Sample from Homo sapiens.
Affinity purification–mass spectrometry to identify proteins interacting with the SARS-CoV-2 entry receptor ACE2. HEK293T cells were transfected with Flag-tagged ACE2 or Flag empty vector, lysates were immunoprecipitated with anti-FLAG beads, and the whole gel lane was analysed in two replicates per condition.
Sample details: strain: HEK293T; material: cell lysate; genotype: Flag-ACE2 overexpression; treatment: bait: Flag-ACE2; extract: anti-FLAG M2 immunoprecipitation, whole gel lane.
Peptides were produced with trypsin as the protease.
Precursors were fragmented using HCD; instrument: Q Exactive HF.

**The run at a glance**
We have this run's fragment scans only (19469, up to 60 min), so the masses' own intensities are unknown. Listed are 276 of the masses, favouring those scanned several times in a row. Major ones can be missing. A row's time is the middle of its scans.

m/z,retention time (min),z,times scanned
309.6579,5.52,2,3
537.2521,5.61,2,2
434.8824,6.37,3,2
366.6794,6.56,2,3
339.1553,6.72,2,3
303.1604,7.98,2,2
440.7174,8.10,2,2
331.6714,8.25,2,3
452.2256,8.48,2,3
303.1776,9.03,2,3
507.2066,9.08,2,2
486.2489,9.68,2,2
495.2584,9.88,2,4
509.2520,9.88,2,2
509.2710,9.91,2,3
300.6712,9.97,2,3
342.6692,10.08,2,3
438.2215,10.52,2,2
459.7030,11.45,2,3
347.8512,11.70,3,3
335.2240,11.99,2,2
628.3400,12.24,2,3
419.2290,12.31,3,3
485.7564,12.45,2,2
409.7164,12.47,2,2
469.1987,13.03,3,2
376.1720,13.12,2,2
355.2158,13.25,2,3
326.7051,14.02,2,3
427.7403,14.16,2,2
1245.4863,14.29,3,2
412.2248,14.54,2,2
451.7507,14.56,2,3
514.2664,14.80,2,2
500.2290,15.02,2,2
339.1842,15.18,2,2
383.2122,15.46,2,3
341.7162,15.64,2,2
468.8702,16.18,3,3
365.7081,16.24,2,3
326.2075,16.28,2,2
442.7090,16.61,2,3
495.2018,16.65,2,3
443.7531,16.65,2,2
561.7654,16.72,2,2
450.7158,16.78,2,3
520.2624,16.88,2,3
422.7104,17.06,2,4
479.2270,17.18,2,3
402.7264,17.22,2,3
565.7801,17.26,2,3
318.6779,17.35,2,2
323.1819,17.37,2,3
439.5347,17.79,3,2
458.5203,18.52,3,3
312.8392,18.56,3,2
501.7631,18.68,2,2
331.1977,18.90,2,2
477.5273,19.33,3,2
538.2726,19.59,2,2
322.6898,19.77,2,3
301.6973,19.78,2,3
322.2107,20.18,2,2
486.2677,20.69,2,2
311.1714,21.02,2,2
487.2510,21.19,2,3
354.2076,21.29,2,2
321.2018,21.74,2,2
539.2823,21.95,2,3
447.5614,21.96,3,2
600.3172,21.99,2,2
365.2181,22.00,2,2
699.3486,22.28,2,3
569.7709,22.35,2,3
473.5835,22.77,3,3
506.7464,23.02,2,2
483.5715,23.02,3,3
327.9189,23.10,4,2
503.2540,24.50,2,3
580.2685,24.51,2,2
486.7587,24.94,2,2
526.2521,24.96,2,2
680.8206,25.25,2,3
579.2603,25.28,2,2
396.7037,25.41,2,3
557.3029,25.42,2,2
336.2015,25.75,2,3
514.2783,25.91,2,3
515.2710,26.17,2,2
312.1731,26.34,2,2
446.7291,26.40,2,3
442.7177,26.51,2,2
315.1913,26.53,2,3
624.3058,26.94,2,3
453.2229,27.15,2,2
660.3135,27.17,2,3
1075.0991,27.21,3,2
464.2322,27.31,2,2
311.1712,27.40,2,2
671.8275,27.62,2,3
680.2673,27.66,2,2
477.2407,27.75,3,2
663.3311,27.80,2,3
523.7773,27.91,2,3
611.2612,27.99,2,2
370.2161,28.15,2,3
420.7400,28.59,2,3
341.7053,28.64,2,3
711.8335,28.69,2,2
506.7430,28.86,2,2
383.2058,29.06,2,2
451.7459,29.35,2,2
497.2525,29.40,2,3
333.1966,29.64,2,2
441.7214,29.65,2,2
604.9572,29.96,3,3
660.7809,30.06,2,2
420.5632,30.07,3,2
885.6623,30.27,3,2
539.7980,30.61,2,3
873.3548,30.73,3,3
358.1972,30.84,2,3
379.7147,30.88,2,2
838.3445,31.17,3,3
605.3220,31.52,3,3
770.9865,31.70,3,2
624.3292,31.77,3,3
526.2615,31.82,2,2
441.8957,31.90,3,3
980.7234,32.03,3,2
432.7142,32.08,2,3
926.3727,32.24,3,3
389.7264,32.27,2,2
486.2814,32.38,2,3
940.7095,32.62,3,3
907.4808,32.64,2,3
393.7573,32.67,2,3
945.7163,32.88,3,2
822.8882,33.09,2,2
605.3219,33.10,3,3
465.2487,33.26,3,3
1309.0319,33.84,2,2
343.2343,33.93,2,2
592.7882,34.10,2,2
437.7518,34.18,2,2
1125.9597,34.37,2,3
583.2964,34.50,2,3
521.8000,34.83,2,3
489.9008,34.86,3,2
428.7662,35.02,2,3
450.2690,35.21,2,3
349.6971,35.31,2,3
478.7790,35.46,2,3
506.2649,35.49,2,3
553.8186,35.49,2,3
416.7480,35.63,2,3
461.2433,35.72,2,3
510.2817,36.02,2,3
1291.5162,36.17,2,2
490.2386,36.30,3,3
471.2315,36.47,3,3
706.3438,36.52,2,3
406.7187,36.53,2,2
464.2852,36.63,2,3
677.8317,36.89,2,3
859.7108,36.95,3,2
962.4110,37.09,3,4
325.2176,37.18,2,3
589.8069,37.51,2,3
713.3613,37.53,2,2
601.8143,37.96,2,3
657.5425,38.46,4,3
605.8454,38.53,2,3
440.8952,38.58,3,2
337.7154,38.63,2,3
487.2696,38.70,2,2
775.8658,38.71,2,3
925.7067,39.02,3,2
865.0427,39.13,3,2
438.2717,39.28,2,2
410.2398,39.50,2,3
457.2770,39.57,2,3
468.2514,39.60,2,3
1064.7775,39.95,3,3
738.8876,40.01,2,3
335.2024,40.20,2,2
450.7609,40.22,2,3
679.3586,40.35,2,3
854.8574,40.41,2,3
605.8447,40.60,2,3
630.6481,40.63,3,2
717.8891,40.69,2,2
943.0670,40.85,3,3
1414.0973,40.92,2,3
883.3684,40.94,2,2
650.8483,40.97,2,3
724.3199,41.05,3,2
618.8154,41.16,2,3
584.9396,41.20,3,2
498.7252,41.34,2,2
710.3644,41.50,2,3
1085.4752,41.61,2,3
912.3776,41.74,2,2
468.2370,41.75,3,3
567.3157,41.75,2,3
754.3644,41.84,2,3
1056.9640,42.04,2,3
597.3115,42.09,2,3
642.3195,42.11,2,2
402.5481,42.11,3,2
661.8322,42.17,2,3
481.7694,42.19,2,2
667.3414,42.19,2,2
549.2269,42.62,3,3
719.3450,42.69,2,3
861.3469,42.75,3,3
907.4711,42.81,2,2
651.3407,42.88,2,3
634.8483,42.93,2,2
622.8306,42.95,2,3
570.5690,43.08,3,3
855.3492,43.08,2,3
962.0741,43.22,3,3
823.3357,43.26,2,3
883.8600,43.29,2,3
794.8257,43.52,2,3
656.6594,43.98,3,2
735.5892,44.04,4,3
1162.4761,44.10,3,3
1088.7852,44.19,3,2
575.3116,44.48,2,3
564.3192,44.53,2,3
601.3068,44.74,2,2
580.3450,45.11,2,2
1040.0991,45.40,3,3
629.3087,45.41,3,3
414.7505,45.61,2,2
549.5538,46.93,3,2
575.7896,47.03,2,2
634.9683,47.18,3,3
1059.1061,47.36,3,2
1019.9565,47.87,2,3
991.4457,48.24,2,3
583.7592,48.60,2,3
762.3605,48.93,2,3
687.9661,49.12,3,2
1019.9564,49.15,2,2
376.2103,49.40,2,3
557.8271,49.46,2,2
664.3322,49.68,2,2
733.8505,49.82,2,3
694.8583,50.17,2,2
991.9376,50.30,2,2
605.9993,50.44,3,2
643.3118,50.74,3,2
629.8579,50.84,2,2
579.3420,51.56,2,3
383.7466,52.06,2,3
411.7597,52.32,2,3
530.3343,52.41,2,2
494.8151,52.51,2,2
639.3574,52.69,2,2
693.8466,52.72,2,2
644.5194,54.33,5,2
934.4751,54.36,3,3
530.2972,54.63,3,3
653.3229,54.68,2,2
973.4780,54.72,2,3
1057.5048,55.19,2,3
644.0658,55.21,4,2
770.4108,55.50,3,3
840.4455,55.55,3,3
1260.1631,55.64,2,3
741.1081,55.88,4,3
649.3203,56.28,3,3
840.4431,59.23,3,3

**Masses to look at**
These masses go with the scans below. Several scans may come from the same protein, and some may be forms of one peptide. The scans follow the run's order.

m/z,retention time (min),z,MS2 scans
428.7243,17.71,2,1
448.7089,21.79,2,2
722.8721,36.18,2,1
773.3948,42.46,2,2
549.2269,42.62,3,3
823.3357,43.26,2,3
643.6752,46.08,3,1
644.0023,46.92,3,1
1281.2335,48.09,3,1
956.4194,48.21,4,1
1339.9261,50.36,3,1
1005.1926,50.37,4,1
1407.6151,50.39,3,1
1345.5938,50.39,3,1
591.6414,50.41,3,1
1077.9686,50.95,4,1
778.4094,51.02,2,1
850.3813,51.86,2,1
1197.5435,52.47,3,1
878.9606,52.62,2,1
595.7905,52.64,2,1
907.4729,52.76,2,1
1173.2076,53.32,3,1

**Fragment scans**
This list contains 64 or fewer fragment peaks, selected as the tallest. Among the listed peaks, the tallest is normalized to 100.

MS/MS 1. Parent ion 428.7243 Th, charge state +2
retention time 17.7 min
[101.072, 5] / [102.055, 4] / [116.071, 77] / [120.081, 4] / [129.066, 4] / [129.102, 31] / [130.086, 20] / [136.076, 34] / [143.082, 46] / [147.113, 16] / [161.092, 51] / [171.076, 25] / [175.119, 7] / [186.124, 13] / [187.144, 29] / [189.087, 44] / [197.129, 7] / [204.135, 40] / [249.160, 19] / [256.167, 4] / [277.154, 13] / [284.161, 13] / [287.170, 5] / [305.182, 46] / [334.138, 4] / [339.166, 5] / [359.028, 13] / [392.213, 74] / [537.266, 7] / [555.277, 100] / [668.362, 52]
Possible sequences:
1. STIYSTGK [confident]
Matched peaks: 555.277: y5 | 392.213: y4 | 668.362: y6 | 161.092: a2 | 305.182: y3 | 189.087: b2 | 204.135: y2 | 136.076: imm(Y) | 129.102: y1-H2O | 171.076: b2-H2O | 130.086: y1-NH3 | 249.160: internal IY-CO | 147.113: y1 | 186.124: y2-H2O | 284.161: b3-H2O | 277.154: internal IY | 537.266: y5-H2O | 287.170: y3-H2O

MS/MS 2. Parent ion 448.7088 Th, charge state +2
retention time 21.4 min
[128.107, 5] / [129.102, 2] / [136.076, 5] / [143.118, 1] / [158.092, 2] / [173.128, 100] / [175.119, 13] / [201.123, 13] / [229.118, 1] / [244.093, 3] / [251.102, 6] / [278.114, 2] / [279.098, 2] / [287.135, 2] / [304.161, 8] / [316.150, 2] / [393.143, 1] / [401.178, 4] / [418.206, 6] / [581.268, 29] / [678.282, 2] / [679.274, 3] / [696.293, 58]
Possible sequences:
1. SLDYNER [confident]
Matched peaks: 173.128: a2 | 696.293: y5 | 581.268: y4 | 175.119: y1 | 201.123: b2 | 304.161: y2 | 251.102: internal DY-CO | 418.206: y3 | 136.076: imm(Y) | 401.178: y3-NH3 | 679.274: y5-NH3 | 244.093: internal NE | 316.150: b3 | 678.282: y5-H2O | 287.135: y2-NH3 | 158.092: y1-NH3 | 278.114: internal YN | 279.098: internal DY | 393.143: internal DYN | 229.118: internal LD

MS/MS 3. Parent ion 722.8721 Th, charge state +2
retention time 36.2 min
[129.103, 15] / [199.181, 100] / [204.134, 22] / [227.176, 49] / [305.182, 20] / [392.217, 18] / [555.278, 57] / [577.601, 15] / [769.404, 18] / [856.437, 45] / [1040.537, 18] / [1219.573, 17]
Against scan 1, this peptide measures about 588.30 Da heavier. The peaks in common include that scan's y2, y3, y4 and y5.
Possible sequences:
1. ILNTM[+15.9949]STIYSTGK [confident]
Matched peaks: 199.181: a2 | 555.278: y5 | 227.176: b2 | 856.437: y8 | 204.134: y2 | 305.182: y3 | 392.217: y4 | 769.404: y7 | 129.103: y1-H2O

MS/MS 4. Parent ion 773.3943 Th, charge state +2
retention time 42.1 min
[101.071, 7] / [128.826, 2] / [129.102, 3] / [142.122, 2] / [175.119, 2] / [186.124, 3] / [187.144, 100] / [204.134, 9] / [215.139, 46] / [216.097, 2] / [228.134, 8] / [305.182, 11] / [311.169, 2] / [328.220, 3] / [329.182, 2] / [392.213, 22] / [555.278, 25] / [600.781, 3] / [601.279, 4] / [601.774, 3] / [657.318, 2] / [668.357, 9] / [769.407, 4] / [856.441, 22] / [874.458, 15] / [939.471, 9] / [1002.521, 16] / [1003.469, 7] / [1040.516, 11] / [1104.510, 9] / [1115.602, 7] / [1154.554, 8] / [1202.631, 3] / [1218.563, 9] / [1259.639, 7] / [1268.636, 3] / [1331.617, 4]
Compared with scan 3, the neutral mass is about 101.04 Da heavier. Recurring here: scan 3's y2, y3, y4, y5, y7 and y8. Shifted by that mass: scan 3's b2 to 328.220 (b3 here).
Possible sequences:
1. TILNTM[+15.9949]STIYSTGK [confident]
Matched peaks: 187.144: a2 | 215.139: b2 | 555.278: y5 | 392.213: y4 | 856.441: y8 | 305.182: y3 | 1040.516: y10-CH4SO | 1104.510: y10 | 204.134: y2 | 939.471: y9-CH4SO | 668.357: y6 | 1218.563: y11 | 1154.554: b10 | 228.134: internal LN | 1003.469: y9 | 601.279: y11-NH3++ | 769.407: y7 | 328.220: b3 | 129.102: y1-H2O | 600.781: y11-H2O++ | 186.124: y2-H2O | 657.318: y12-H2O++ | 329.182: internal LNT | 311.169: internal LNT-H2O | 216.097: internal NT

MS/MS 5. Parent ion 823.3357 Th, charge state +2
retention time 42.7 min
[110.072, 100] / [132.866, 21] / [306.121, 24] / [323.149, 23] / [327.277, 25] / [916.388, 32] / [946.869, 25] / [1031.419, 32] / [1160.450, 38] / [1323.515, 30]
Possible sequences:
1. ANHYEDYGD[+57.0215]YWR [doubtful]
Matched peaks: 110.072: imm(H) | 1160.450: y8 | 916.388: y6 | 1031.419: y7 | 1323.515: y9 | 306.121: b3-NH3 | 323.149: b3

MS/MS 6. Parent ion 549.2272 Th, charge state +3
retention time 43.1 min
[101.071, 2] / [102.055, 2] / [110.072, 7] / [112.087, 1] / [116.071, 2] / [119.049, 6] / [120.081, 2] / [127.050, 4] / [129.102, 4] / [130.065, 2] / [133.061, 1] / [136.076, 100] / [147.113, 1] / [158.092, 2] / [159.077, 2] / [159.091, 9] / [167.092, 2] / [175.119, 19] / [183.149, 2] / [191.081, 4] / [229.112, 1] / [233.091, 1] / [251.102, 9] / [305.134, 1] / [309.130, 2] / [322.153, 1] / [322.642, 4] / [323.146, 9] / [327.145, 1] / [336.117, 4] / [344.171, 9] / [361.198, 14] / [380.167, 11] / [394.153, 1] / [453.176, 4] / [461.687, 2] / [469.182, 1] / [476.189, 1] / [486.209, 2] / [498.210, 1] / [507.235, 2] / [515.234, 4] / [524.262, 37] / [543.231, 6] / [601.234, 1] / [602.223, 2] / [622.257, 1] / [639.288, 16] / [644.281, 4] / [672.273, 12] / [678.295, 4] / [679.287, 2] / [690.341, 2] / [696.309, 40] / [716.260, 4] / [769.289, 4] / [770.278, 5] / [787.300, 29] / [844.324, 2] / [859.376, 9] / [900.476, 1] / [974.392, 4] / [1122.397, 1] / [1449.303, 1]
Possible sequences:
1. [+57.0215]-ANHYEDYGDYWR [doubtful]
2. ANHYE[+57.0215]DYGDYWR [doubtful]
3. ANH[+57.0215]YEDYGDYWR [doubtful]
Matched peaks (top candidate): 136.076: imm(Y) | 696.309: y5 | 524.262: y3 | 787.300: b6 | 175.119: y1 | 639.288: y4 | 361.198: y2 | 672.273: b5 | 380.167: b3 | 344.171: y2-NH3 | 859.376: y6 | 159.091: imm(W) | 110.072: imm(H) | 543.231: b4 | 770.278: b6-NH3 | 515.234: a4 | 974.392: y7 | 336.117: internal DYG | 769.289: b6-H2O | 644.281: a5 | 678.295: y5-H2O | 102.055: imm(E) | 158.092: y1-NH3 | 101.071: a1 | 507.235: y3-NH3 | 679.287: y5-NH3 | 112.087: imm(R-NH3) | 622.257: y4-NH3 | 394.153: b6++

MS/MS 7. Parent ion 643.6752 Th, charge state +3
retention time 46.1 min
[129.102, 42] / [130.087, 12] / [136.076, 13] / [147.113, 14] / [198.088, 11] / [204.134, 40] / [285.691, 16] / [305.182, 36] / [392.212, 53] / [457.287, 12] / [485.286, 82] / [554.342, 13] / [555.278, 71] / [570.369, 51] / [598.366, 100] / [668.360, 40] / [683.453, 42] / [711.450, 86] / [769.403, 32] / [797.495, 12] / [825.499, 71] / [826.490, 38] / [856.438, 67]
Relative to scan 4, this peptide measures about 383.23 Da heavier. Recurring here: scan 4's y2, y3, y4, y5, y6, y7 and y8. Shifted by that mass: scan 4's b2 to 598.366 (b5 here), b3 to 711.450 (b6 here).
Possible sequences:
1. RLNTILNTM[+15.9949]STIYSTGK [confident]
Matched peaks: 598.366: b5 | 711.450: b6 | 485.286: b4 | 825.499: b7 | 555.278: y5 | 856.438: y8 | 392.212: y4 | 570.369: a5 | 129.102: y1-H2O | 683.453: a6 | 204.134: y2 | 668.360: y6 | 305.182: y3 | 769.403: y7 | 147.113: y1 | 136.076: imm(Y) | 797.495: a7 | 457.287: a4 | 130.087: y1-NH3

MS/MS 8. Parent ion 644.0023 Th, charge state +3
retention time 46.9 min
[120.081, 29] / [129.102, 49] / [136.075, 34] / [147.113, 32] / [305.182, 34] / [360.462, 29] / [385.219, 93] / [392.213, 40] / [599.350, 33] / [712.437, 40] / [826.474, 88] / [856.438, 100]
Relative to scan 7, the neutral mass is about 0.98 Da heavier. Shared peaks include that scan's y1, y3, y4 and y8. Moved by the same mass: that scan's b5 to 599.350, b6 to 712.437, b7 to 826.474.
Possible sequences:
1. RLN[+0.9840]TILNTM[+15.9949]STIYSTGK [confident]
Matched peaks: 856.438: y8 | 385.219: b3 | 826.474: b7 | 129.102: y1-H2O | 392.213: y4 | 712.437: b6 | 136.075: imm(Y) | 305.182: y3 | 599.350: b5 | 147.113: y1

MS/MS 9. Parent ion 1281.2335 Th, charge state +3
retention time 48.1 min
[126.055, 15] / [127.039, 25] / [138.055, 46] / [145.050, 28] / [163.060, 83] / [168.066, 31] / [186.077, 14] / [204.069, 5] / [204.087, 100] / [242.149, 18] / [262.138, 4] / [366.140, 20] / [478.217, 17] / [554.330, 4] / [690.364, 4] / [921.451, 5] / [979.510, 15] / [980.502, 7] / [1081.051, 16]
Possible sequences:
1. LQLQALQQNGSSVLSEDK carrying about 1882 Da of N-glycan of unsettled composition, taking the precursor as the M+2 isotope peak [fairly confident]
Matched peaks: 204.087: HexNAc oxonium | 138.055: HexNAc fragment oxonium | 168.066: HexNAc-2H2O oxonium | 366.140: HexHexNAc oxonium | 242.149: b2 | 478.217: y4 | 1081.051: Y1++ | 979.510: Y0++ | 186.077: HexNAc-H2O oxonium | 921.451: y9 | 690.364: y6 | 554.330: b5 | 262.138: y2

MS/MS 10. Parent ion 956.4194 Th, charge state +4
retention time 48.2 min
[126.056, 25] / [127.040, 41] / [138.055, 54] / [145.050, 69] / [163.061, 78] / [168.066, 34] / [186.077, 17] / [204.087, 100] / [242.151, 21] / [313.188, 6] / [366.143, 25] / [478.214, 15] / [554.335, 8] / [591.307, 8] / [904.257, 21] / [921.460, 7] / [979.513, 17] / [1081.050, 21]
Possible sequences:
1. LQLQALQQN[+1864.6342]GSSVLSEDK [fairly confident]
Matched peaks: 204.087: HexNAc oxonium | 138.055: HexNAc fragment oxonium | 168.066: HexNAc-2H2O oxonium | 366.143: HexHexNAc oxonium | 1081.050: Y1++ | 242.151: b2 | 979.513: Y0++ | 186.077: HexNAc-H2O oxonium | 478.214: y4 | 591.307: y5 | 554.335: b5 | 921.460: y9 | 313.188: internal LQA

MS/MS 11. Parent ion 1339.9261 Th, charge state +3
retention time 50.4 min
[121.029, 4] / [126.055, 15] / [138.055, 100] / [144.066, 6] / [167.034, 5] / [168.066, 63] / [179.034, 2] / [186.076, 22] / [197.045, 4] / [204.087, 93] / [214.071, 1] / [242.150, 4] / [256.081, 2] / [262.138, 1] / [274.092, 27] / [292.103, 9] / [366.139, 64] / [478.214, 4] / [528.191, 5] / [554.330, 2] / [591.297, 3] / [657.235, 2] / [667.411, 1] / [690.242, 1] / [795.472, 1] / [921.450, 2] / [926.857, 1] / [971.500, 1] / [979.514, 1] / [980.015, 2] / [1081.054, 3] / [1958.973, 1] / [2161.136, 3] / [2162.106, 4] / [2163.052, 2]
Possible sequences:
1. LQLQALQQNGSSVLSEDK, glycosylated (about 2060 Da of glycan, composition uncertain) [fairly confident]
Matched peaks: 138.055: HexNAc fragment oxonium | 204.087: HexNAc oxonium | 366.139: HexHexNAc oxonium | 168.066: HexNAc-2H2O oxonium | 274.092: NeuAc-H2O oxonium | 186.076: HexNAc-H2O oxonium | 292.103: NeuAc oxonium | 144.066: HexNAc fragment oxonium | 528.191: Hex2HexNAc oxonium | 478.214: y4 | 242.150: b2 | 1081.054: Y1++ | 591.297: y5 | 980.015: Y0++ isotope | 657.235: HexHexNAcNeuAc oxonium | 554.330: b5 | 921.450: y9 | 667.411: b6 | 979.514: Y0++ | 262.138: y2 | 795.472: b7

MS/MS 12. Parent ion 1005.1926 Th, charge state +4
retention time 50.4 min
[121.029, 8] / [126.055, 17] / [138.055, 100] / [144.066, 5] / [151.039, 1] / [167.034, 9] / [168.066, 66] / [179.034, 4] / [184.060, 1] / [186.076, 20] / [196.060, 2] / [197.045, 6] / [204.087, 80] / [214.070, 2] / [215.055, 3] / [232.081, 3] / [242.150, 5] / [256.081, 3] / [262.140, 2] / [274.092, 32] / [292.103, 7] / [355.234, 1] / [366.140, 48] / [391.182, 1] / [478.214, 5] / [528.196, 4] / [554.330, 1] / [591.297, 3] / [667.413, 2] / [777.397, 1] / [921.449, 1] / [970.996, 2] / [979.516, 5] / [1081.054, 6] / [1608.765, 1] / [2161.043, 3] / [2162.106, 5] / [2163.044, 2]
Possible sequences:
1. LQLQALQQNGSSVLSEDK carrying about 2060 Da of N-glycan of unsettled composition [fairly confident]
Matched peaks: 138.055: HexNAc fragment oxonium | 204.087: HexNAc oxonium | 168.066: HexNAc-2H2O oxonium | 366.140: HexHexNAc oxonium | 274.092: NeuAc-H2O oxonium | 186.076: HexNAc-H2O oxonium | 292.103: NeuAc oxonium | 1081.054: Y1++ | 979.516: Y0++ | 478.214: y4 | 144.066: HexNAc fragment oxonium | 242.150: b2 | 528.196: Hex2HexNAc oxonium | 591.297: y5 | 262.140: y2 | 667.413: b6 | 921.449: y9 | 554.330: b5 | 391.182: y3 | 777.397: y7 | 355.234: b3

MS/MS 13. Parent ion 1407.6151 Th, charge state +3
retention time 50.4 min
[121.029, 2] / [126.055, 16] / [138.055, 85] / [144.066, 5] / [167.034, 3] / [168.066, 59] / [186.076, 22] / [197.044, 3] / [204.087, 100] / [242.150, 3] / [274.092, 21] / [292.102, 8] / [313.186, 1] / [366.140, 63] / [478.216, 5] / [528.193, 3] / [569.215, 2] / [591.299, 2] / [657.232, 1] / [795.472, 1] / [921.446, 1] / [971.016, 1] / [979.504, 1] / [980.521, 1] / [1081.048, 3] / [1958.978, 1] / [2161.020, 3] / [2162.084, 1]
Possible sequences: not identified

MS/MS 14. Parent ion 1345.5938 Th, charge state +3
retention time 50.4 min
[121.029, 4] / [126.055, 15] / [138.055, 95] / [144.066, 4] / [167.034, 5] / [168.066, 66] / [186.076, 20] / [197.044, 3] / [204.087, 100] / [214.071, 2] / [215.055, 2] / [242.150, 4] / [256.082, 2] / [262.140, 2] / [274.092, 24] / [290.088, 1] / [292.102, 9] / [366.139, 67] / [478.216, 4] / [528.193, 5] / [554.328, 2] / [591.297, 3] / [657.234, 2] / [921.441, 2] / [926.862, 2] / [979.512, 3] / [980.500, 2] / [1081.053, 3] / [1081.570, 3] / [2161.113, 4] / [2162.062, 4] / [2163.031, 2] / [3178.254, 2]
Possible sequences:
1. LQLQALQQN[+2075.7299]GSSVLSEDK isolated at M+1 [fairly confident]
Matched peaks: 204.087: HexNAc oxonium | 138.055: HexNAc fragment oxonium | 366.139: HexHexNAc oxonium | 168.066: HexNAc-2H2O oxonium | 274.092: NeuAc-H2O oxonium | 186.076: HexNAc-H2O oxonium | 292.102: NeuAc oxonium | 528.193: Hex2HexNAc oxonium | 242.150: b2 | 2161.113: Y1 | 144.066: HexNAc fragment oxonium | 478.216: y4 | 1081.053: Y1++ | 591.297: y5 | 979.512: Y0++ | 657.234: HexHexNAcNeuAc oxonium | 554.328: b5 | 262.140: y2

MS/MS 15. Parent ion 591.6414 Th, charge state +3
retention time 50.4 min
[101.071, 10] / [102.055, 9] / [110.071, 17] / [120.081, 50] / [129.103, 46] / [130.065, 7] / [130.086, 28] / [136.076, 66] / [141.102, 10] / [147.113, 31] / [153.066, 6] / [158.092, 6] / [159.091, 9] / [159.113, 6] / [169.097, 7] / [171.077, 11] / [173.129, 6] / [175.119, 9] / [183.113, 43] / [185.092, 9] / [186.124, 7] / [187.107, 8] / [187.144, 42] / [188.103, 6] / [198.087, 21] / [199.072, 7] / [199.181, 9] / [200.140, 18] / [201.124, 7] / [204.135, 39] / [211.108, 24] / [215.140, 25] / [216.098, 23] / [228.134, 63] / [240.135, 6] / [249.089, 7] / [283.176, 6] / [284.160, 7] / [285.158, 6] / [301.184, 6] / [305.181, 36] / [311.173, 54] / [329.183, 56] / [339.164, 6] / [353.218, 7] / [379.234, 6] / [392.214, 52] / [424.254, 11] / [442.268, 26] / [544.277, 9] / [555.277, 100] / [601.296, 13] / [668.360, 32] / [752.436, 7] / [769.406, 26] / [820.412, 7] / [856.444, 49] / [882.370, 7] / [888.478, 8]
Compared with scan 7, this peptide measures about 156.10 Da lighter. The peaks in common include scan 7's y1, y2, y3, y4, y5, y6, y7 and y8. Moved by the same mass: that scan's b4 to 329.183 (b3 here), b5 to 442.268 (b4 here).
Possible sequences:
1. LNTILNTM[+15.9949]STIYSTGK [confident]
Matched peaks: 555.277: y5 | 136.076: imm(Y) | 228.134: b2 | 329.183: b3 | 311.173: b3-H2O | 392.214: y4 | 856.444: y8 | 129.103: y1-H2O | 187.144: internal TI-CO | 204.135: y2 | 305.181: y3 | 668.360: y6 | 147.113: y1 | 130.086: y1-NH3 | 769.406: y7 | 442.268: b4 | 215.140: internal TI | 211.108: b2-NH3 | 216.098: internal NT | 198.087: internal NT-H2O | 200.140: a2 | 424.254: b4-H2O | 187.107: y2-NH3 | 752.436: b7-H2O | 249.089: internal TM[+15.9949] | 186.124: y2-H2O | 301.184: a3 | 188.103: internal NT-CO

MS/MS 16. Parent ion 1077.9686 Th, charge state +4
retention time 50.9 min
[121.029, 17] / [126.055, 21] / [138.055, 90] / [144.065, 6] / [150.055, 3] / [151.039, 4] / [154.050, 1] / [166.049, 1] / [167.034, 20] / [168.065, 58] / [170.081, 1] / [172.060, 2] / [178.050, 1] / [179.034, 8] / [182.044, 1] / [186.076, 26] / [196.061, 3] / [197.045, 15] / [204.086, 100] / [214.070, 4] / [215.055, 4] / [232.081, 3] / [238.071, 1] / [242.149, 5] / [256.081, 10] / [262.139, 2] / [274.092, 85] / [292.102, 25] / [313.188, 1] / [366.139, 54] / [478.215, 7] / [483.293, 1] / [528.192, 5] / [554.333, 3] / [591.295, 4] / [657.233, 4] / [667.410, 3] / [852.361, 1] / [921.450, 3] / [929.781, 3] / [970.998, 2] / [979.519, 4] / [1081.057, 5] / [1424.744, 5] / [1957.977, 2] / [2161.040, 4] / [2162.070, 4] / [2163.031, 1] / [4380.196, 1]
Possible sequences:
1. LQLQALQQNGSSVLSEDK plus an N-glycan near 2351 Da; its composition is open [fairly confident]
Matched peaks: 204.086: HexNAc oxonium | 138.055: HexNAc fragment oxonium | 168.065: HexNAc-2H2O oxonium | 366.139: HexHexNAc oxonium | 186.076: HexNAc-H2O oxonium | 478.215: y4 | 144.065: HexNAc fragment oxonium | 528.192: Hex2HexNAc oxonium | 1081.057: Y1++ | 242.149: b2 | 979.519: Y0++ | 591.295: y5 | 667.410: b6 | 921.450: y9 | 554.333: b5 | 262.139: y2 | 313.188: internal LQA | 483.293: b4

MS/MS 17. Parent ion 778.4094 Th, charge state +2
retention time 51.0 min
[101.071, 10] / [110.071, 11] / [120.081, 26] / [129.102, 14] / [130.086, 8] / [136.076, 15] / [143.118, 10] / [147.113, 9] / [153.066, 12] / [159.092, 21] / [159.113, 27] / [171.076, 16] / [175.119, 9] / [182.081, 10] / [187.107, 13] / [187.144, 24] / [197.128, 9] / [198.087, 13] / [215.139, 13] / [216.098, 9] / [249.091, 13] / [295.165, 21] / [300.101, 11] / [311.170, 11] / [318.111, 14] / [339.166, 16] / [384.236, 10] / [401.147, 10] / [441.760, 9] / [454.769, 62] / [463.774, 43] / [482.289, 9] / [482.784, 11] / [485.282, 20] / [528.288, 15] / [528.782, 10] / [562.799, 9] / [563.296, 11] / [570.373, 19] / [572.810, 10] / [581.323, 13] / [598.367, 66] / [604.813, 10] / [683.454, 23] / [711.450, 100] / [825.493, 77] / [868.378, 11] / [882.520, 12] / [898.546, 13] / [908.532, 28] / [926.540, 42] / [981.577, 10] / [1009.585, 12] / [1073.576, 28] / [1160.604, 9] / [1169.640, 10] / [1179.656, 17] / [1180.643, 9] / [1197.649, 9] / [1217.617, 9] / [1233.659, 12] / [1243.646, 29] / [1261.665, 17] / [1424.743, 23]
Relative to scan 7, the neutral mass is about 373.20 Da lighter. Shared peaks include scan 7's b4, b5, b6 and b7. Moved by the same mass: scan 7's y5 to 182.081 (y1 here), y6 to 295.165 (y2 here).
Possible sequences:
1. RLNTILNTM[+15.9949]STIY [confident]
Matched peaks: 711.450: b6 | 825.493: b7 | 598.367: b5 | 454.769: b8-H2O++ | 463.774: b8++ | 926.540: b8 | 1243.646: b11-H2O | 908.532: b8-H2O | 1073.576: b9 | 187.144: internal TI-CO | 683.454: a6 | 295.165: y2 | 485.282: b4 | 570.373: a5 | 1261.665: b11 | 136.076: imm(Y) | 528.288: b9-H2O++ | 898.546: a8 | 198.087: internal NT-H2O | 215.139: internal TI | 249.091: internal TM[+15.9949] | 1009.585: b9-CH4SO | 1233.659: a11 | 384.236: b3 | 528.782: b9-NH3++ | 182.081: y1 | 216.098: internal NT | 197.128: internal TI-H2O | 1160.604: b10

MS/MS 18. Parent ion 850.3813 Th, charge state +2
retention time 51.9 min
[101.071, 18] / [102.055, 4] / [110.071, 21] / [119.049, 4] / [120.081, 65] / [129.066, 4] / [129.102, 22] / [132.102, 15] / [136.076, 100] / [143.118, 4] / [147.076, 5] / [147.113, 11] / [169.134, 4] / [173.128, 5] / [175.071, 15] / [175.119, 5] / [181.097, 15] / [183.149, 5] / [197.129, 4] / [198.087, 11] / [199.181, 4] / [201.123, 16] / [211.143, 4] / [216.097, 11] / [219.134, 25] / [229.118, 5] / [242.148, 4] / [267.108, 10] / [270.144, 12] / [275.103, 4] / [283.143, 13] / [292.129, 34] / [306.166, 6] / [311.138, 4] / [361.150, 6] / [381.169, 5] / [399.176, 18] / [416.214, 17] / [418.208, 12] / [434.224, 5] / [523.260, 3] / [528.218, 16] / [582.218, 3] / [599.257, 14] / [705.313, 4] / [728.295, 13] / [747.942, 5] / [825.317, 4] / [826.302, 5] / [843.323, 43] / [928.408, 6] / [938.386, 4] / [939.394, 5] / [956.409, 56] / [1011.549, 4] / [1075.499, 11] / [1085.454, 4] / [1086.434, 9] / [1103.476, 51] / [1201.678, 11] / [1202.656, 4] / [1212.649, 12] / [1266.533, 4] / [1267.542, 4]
Possible sequences:
1. FNHEAEDLFYQSSL [confident]
Matched peaks: 136.076: imm(Y) | 120.081: imm(F) | 956.409: b8 | 1103.476: b9 | 843.323: b7 | 292.129: internal YQ | 219.134: y2 | 110.071: imm(H) | 101.071: imm(Q) | 399.176: b3 | 416.214: y4-H2O | 201.123: y2-H2O | 528.218: b4 | 132.102: y1 | 175.071: internal SS | 599.257: b5 | 728.295: b6 | 283.143: internal FY-CO | 216.097: internal QS | 198.087: internal QS-H2O | 267.108: internal HE | 928.408: a8 | 306.166: y3 | 434.224: y4 | 229.118: internal DL | 381.169: b3-H2O | 147.076: internal SS-CO | 826.302: b7-NH3 | 311.138: internal FY | 102.055: imm(E) | 1267.542: b10 isotope | 1266.533: b10 | 825.317: b7-H2O

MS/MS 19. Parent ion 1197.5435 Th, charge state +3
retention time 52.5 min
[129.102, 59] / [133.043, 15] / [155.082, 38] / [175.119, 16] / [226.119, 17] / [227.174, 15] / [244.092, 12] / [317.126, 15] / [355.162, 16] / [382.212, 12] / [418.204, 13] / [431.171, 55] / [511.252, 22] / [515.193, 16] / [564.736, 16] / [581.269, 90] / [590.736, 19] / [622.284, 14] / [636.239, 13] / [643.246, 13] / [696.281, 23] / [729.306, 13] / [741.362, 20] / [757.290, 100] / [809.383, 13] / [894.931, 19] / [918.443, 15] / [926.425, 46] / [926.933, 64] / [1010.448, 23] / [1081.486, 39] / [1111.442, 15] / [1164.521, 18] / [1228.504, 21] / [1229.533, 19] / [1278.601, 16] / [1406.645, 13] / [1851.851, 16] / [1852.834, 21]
Possible sequences:
1. [+57.0215]-VC[+57.0215]NPDNPQEC[+57.0215]LLLEPGLNEIM[+15.9949]ANSLDYNER [tentative]
Matched peaks: 757.290: b6 | 581.269: y4 | 926.933: y16++ isotope | 129.102: a1 | 431.171: b3 | 926.425: y16++ | 1081.486: y9 | 155.082: internal PG | 1010.448: y8 | 696.281: y5 | 511.252: internal PGLNE | 1228.504: y10 | 741.362: internal PQEC[+57.0215]LL | 1164.521: y10-CH4SO | 226.119: internal PQ | 515.193: internal PQEC[+57.0215] | 1851.851: y16 | 175.119: y1 | 355.162: internal PQE | 317.126: b2 | 1111.442: b9 | 227.174: internal LL | 133.043: imm(C(cam)) | 1406.645: y12-CH4SO | 643.246: b5 | 418.204: y3 | 809.383: y6 | 244.092: internal NE

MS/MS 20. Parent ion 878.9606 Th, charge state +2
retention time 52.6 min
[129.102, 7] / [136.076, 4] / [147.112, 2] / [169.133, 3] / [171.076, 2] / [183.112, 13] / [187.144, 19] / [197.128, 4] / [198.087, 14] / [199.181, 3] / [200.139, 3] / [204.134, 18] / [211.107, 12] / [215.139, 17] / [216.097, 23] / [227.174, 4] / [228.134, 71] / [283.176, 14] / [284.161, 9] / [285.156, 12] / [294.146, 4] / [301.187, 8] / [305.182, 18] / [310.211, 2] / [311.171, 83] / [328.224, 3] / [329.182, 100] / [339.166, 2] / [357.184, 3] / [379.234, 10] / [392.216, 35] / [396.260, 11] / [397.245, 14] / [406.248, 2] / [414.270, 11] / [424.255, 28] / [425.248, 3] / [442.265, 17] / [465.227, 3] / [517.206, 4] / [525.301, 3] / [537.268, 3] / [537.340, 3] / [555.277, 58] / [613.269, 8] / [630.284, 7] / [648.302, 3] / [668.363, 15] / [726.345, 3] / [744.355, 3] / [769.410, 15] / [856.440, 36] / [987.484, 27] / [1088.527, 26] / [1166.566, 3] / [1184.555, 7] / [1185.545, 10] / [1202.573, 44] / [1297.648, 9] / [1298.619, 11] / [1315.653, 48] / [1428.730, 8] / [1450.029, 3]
Relative to scan 15, the neutral mass is about 16.00 Da lighter. Recurring here: that scan's y1, y2, y3, y4, y5, y6, y7 and y8.
Possible sequences:
1. LNTILNTMSTIYSTGK [confident]
Matched peaks: 329.182: b3 | 311.171: b3-H2O | 228.134: b2 | 555.277: y5 | 1315.653: y12 | 1202.573: y11 | 856.440: y8 | 392.216: y4 | 424.255: b4-H2O | 987.484: y9 | 1088.527: y10 | 216.097: internal NT | 187.144: internal TI-CO | 305.182: y3 | 204.134: y2 | 442.265: b4 | 215.139: internal TI | 769.410: y7 | 668.363: y6 | 198.087: internal NT-H2O | 211.107: b2-NH3 | 414.270: a4 | 1298.619: y12-NH3 | 1185.545: y11-NH3 | 1297.648: y12-H2O | 1428.730: y13 | 301.187: a3 | 1184.555: y11-H2O | 129.102: y1-H2O | 136.076: imm(Y) | 227.174: internal IL | 197.128: internal TI-H2O | 200.139: a2 | 199.181: internal IL-CO | 537.268: y5-H2O | 537.340: b5-H2O | 328.224: internal TIL | 310.211: internal TIL-H2O | 147.112: y1

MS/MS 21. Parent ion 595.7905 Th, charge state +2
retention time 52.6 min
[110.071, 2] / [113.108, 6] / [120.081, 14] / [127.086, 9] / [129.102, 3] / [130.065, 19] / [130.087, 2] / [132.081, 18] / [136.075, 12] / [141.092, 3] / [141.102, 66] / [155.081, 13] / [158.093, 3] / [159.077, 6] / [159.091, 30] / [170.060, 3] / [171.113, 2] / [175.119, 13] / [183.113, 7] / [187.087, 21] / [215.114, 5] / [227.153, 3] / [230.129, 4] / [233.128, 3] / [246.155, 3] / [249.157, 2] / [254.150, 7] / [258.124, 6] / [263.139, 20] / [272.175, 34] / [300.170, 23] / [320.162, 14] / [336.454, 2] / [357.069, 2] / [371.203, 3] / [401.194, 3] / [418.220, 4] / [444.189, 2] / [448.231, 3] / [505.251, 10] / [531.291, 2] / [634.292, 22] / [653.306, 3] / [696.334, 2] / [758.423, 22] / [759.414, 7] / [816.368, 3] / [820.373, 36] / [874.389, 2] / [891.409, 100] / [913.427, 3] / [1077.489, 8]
Possible sequences: no reliable match

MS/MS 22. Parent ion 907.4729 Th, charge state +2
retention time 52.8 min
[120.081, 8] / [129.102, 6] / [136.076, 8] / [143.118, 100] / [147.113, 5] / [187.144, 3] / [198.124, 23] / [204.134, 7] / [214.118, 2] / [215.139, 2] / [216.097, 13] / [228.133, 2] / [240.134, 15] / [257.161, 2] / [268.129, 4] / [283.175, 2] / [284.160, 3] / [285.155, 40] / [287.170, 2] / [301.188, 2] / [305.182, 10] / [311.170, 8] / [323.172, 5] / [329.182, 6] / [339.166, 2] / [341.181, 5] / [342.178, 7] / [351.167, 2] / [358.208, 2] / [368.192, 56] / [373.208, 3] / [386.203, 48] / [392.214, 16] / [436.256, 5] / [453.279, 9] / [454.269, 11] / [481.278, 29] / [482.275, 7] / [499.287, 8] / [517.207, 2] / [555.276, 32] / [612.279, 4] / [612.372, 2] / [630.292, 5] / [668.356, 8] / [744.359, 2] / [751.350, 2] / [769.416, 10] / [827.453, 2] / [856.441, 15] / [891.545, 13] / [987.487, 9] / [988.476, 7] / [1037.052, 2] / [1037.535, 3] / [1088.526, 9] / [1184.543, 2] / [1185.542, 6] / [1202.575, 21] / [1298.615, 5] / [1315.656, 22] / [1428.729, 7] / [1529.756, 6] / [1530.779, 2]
Relative to scan 20, the neutral mass is about 57.02 Da heavier. Shared peaks include scan 20's y6, y7, y8, y9, y10, y11, y12 and y13. Shifted by that mass: that scan's b2 to 285.155, b3 to 386.203, b4 to 499.287.
Possible sequences:
1. [+57.0215]-LNTILNTMSTIYSTGK [leaning]
Matched peaks: 143.118: a1 | 368.192: b3-H2O | 386.203: b3 | 285.155: b2 | 555.276: y5 | 481.278: b4-H2O | 1315.656: y12 | 1202.575: y11 | 392.214: y4 | 856.441: y8 | 216.097: internal NT | 769.416: y7 | 305.182: y3 | 1088.526: y10 | 987.487: y9 | 136.076: imm(Y) | 668.356: y6 | 311.170: internal NTI-H2O | 499.287: b4 | 204.134: y2 | 1428.729: y13 | 129.102: y1-H2O | 329.182: internal NTI | 1185.542: y11-NH3 | 147.113: y1 | 268.129: b2-NH3 | 187.144: internal TI-CO | 358.208: a3 | 612.372: b5 | 215.139: internal TI | 287.170: y3-H2O | 257.161: a2 | 228.133: internal LN

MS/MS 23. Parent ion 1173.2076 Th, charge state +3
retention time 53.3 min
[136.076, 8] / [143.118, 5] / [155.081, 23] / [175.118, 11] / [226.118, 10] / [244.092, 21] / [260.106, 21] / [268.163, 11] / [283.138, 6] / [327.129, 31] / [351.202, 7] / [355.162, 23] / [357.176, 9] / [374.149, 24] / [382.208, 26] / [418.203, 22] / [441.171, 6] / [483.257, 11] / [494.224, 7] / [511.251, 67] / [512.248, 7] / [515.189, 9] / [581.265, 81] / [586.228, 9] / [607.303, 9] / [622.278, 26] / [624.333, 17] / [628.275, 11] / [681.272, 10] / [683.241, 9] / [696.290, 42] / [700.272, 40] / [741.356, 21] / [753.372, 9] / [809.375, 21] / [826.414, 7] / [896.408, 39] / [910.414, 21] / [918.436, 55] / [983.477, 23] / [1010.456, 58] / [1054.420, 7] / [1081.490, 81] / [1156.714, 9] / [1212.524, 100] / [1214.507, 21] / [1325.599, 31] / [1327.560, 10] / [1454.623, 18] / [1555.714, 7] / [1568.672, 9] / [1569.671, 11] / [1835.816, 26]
Relative to scan 2, this peptide measures about 2621.20 Da heavier. Recurring here: scan 2's y1, y3, y4 and y5.
Possible sequences:
1. VC[+57.0215]NPDNPQEC[+57.0215]LLLEPGLNEIMANSLDYNER [confident]
Matched peaks: 1212.524: y10 | 1081.490: y9 | 581.265: y4 | 511.251: internal PGLNE | 1010.456: y8 | 918.436: y16++ | 696.290: y5 | 700.272: b6 | 896.408: y7 | 327.129: internal NPD | 1325.599: y11 | 382.208: internal PGLN | 374.149: b3 | 155.081: internal PG | 355.162: internal PQE | 418.203: y3 | 260.106: b2 | 809.375: y6 | 244.092: internal NE | 741.356: internal PQEC[+57.0215]LL | 624.333: internal PGLNEI | 268.163: internal PGL | 628.275: internal PQEC[+57.0215]L | 175.118: y1 | 226.118: internal PQ | 586.228: b5 | 515.189: internal PQEC[+57.0215] | 357.176: internal LNE | 683.241: b6-NH3 | 136.076: imm(Y) | 1054.420: b9 | 441.171: internal NPDN

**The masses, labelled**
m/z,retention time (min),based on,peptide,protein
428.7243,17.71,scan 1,STIYSTGK,ACE2
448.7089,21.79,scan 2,SLDYNER,ACE2
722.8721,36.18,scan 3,ILNTM[+15.9949]STIYSTGK,ACE2
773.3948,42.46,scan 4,TILNTM[+15.9949]STIYSTGK,ACE2
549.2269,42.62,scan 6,[+57.0215]-ANHYEDYGDYWR (only a guess),"ACE2, if the peptide is right"
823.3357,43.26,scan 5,ANHYEDYGD[+57.0215]YWR (only a guess),"ACE2, if the peptide is right"
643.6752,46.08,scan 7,RLNTILNTM[+15.9949]STIYSTGK,ACE2
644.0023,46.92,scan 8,RLN[+0.9840]TILNTM[+15.9949]STIYSTGK,ACE2
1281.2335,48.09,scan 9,"LQLQALQQNGSSVLSEDK carrying about 1882 Da of N-glycan of unsettled composition, taking the precursor as the M+2 isotope peak",ACE2
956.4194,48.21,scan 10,LQLQALQQN[+1864.6342]GSSVLSEDK,ACE2
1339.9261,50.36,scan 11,LQLQALQQNGSSVLSEDK plus an N-glycan near 2060 Da; its composition is open,ACE2
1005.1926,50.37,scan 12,LQLQALQQNGSSVLSEDK plus an N-glycan near 2060 Da; its composition is open,ACE2
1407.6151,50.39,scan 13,unassigned,-
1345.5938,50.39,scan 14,LQLQALQQN[+2075.7299]GSSVLSEDK isolated at M+1,ACE2
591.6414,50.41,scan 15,LNTILNTM[+15.9949]STIYSTGK,ACE2
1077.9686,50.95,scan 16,"LQLQALQQNGSSVLSEDK, glycosylated (about 2351 Da of glycan, composition uncertain)",ACE2
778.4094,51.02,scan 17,RLNTILNTM[+15.9949]STIY,ACE2
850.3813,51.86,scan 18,FNHEAEDLFYQSSL,ACE2
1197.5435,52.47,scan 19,[+57.0215]-VC[+57.0215]NPDNPQEC[+57.0215]LLLEPGLNEIM[+15.9949]ANSLDYNER (only a guess),"ACE2, if the peptide is right"
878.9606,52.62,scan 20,LNTILNTMSTIYSTGK,ACE2
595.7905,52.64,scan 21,unassigned,-
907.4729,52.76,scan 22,[+57.0215]-LNTILNTMSTIYSTGK (uncertain),"ACE2, if the peptide is right"
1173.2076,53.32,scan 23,VC[+57.0215]NPDNPQEC[+57.0215]LLLEPGLNEIMANSLDYNER,ACE2

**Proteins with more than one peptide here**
- Scans 1, 2, 3, 4, 7, 8, 9, 10, 11, 12, 14, 15, 16, 17, 18, 20 and 23: 10 peptides of Angiotensin-converting enzyme 2 (ACE2, Q9BYF1). These scans cover residues 32-45, 95-112 and 115-161 of its 805 residues. Scans 5, 6, 19 and 22 may belong here too.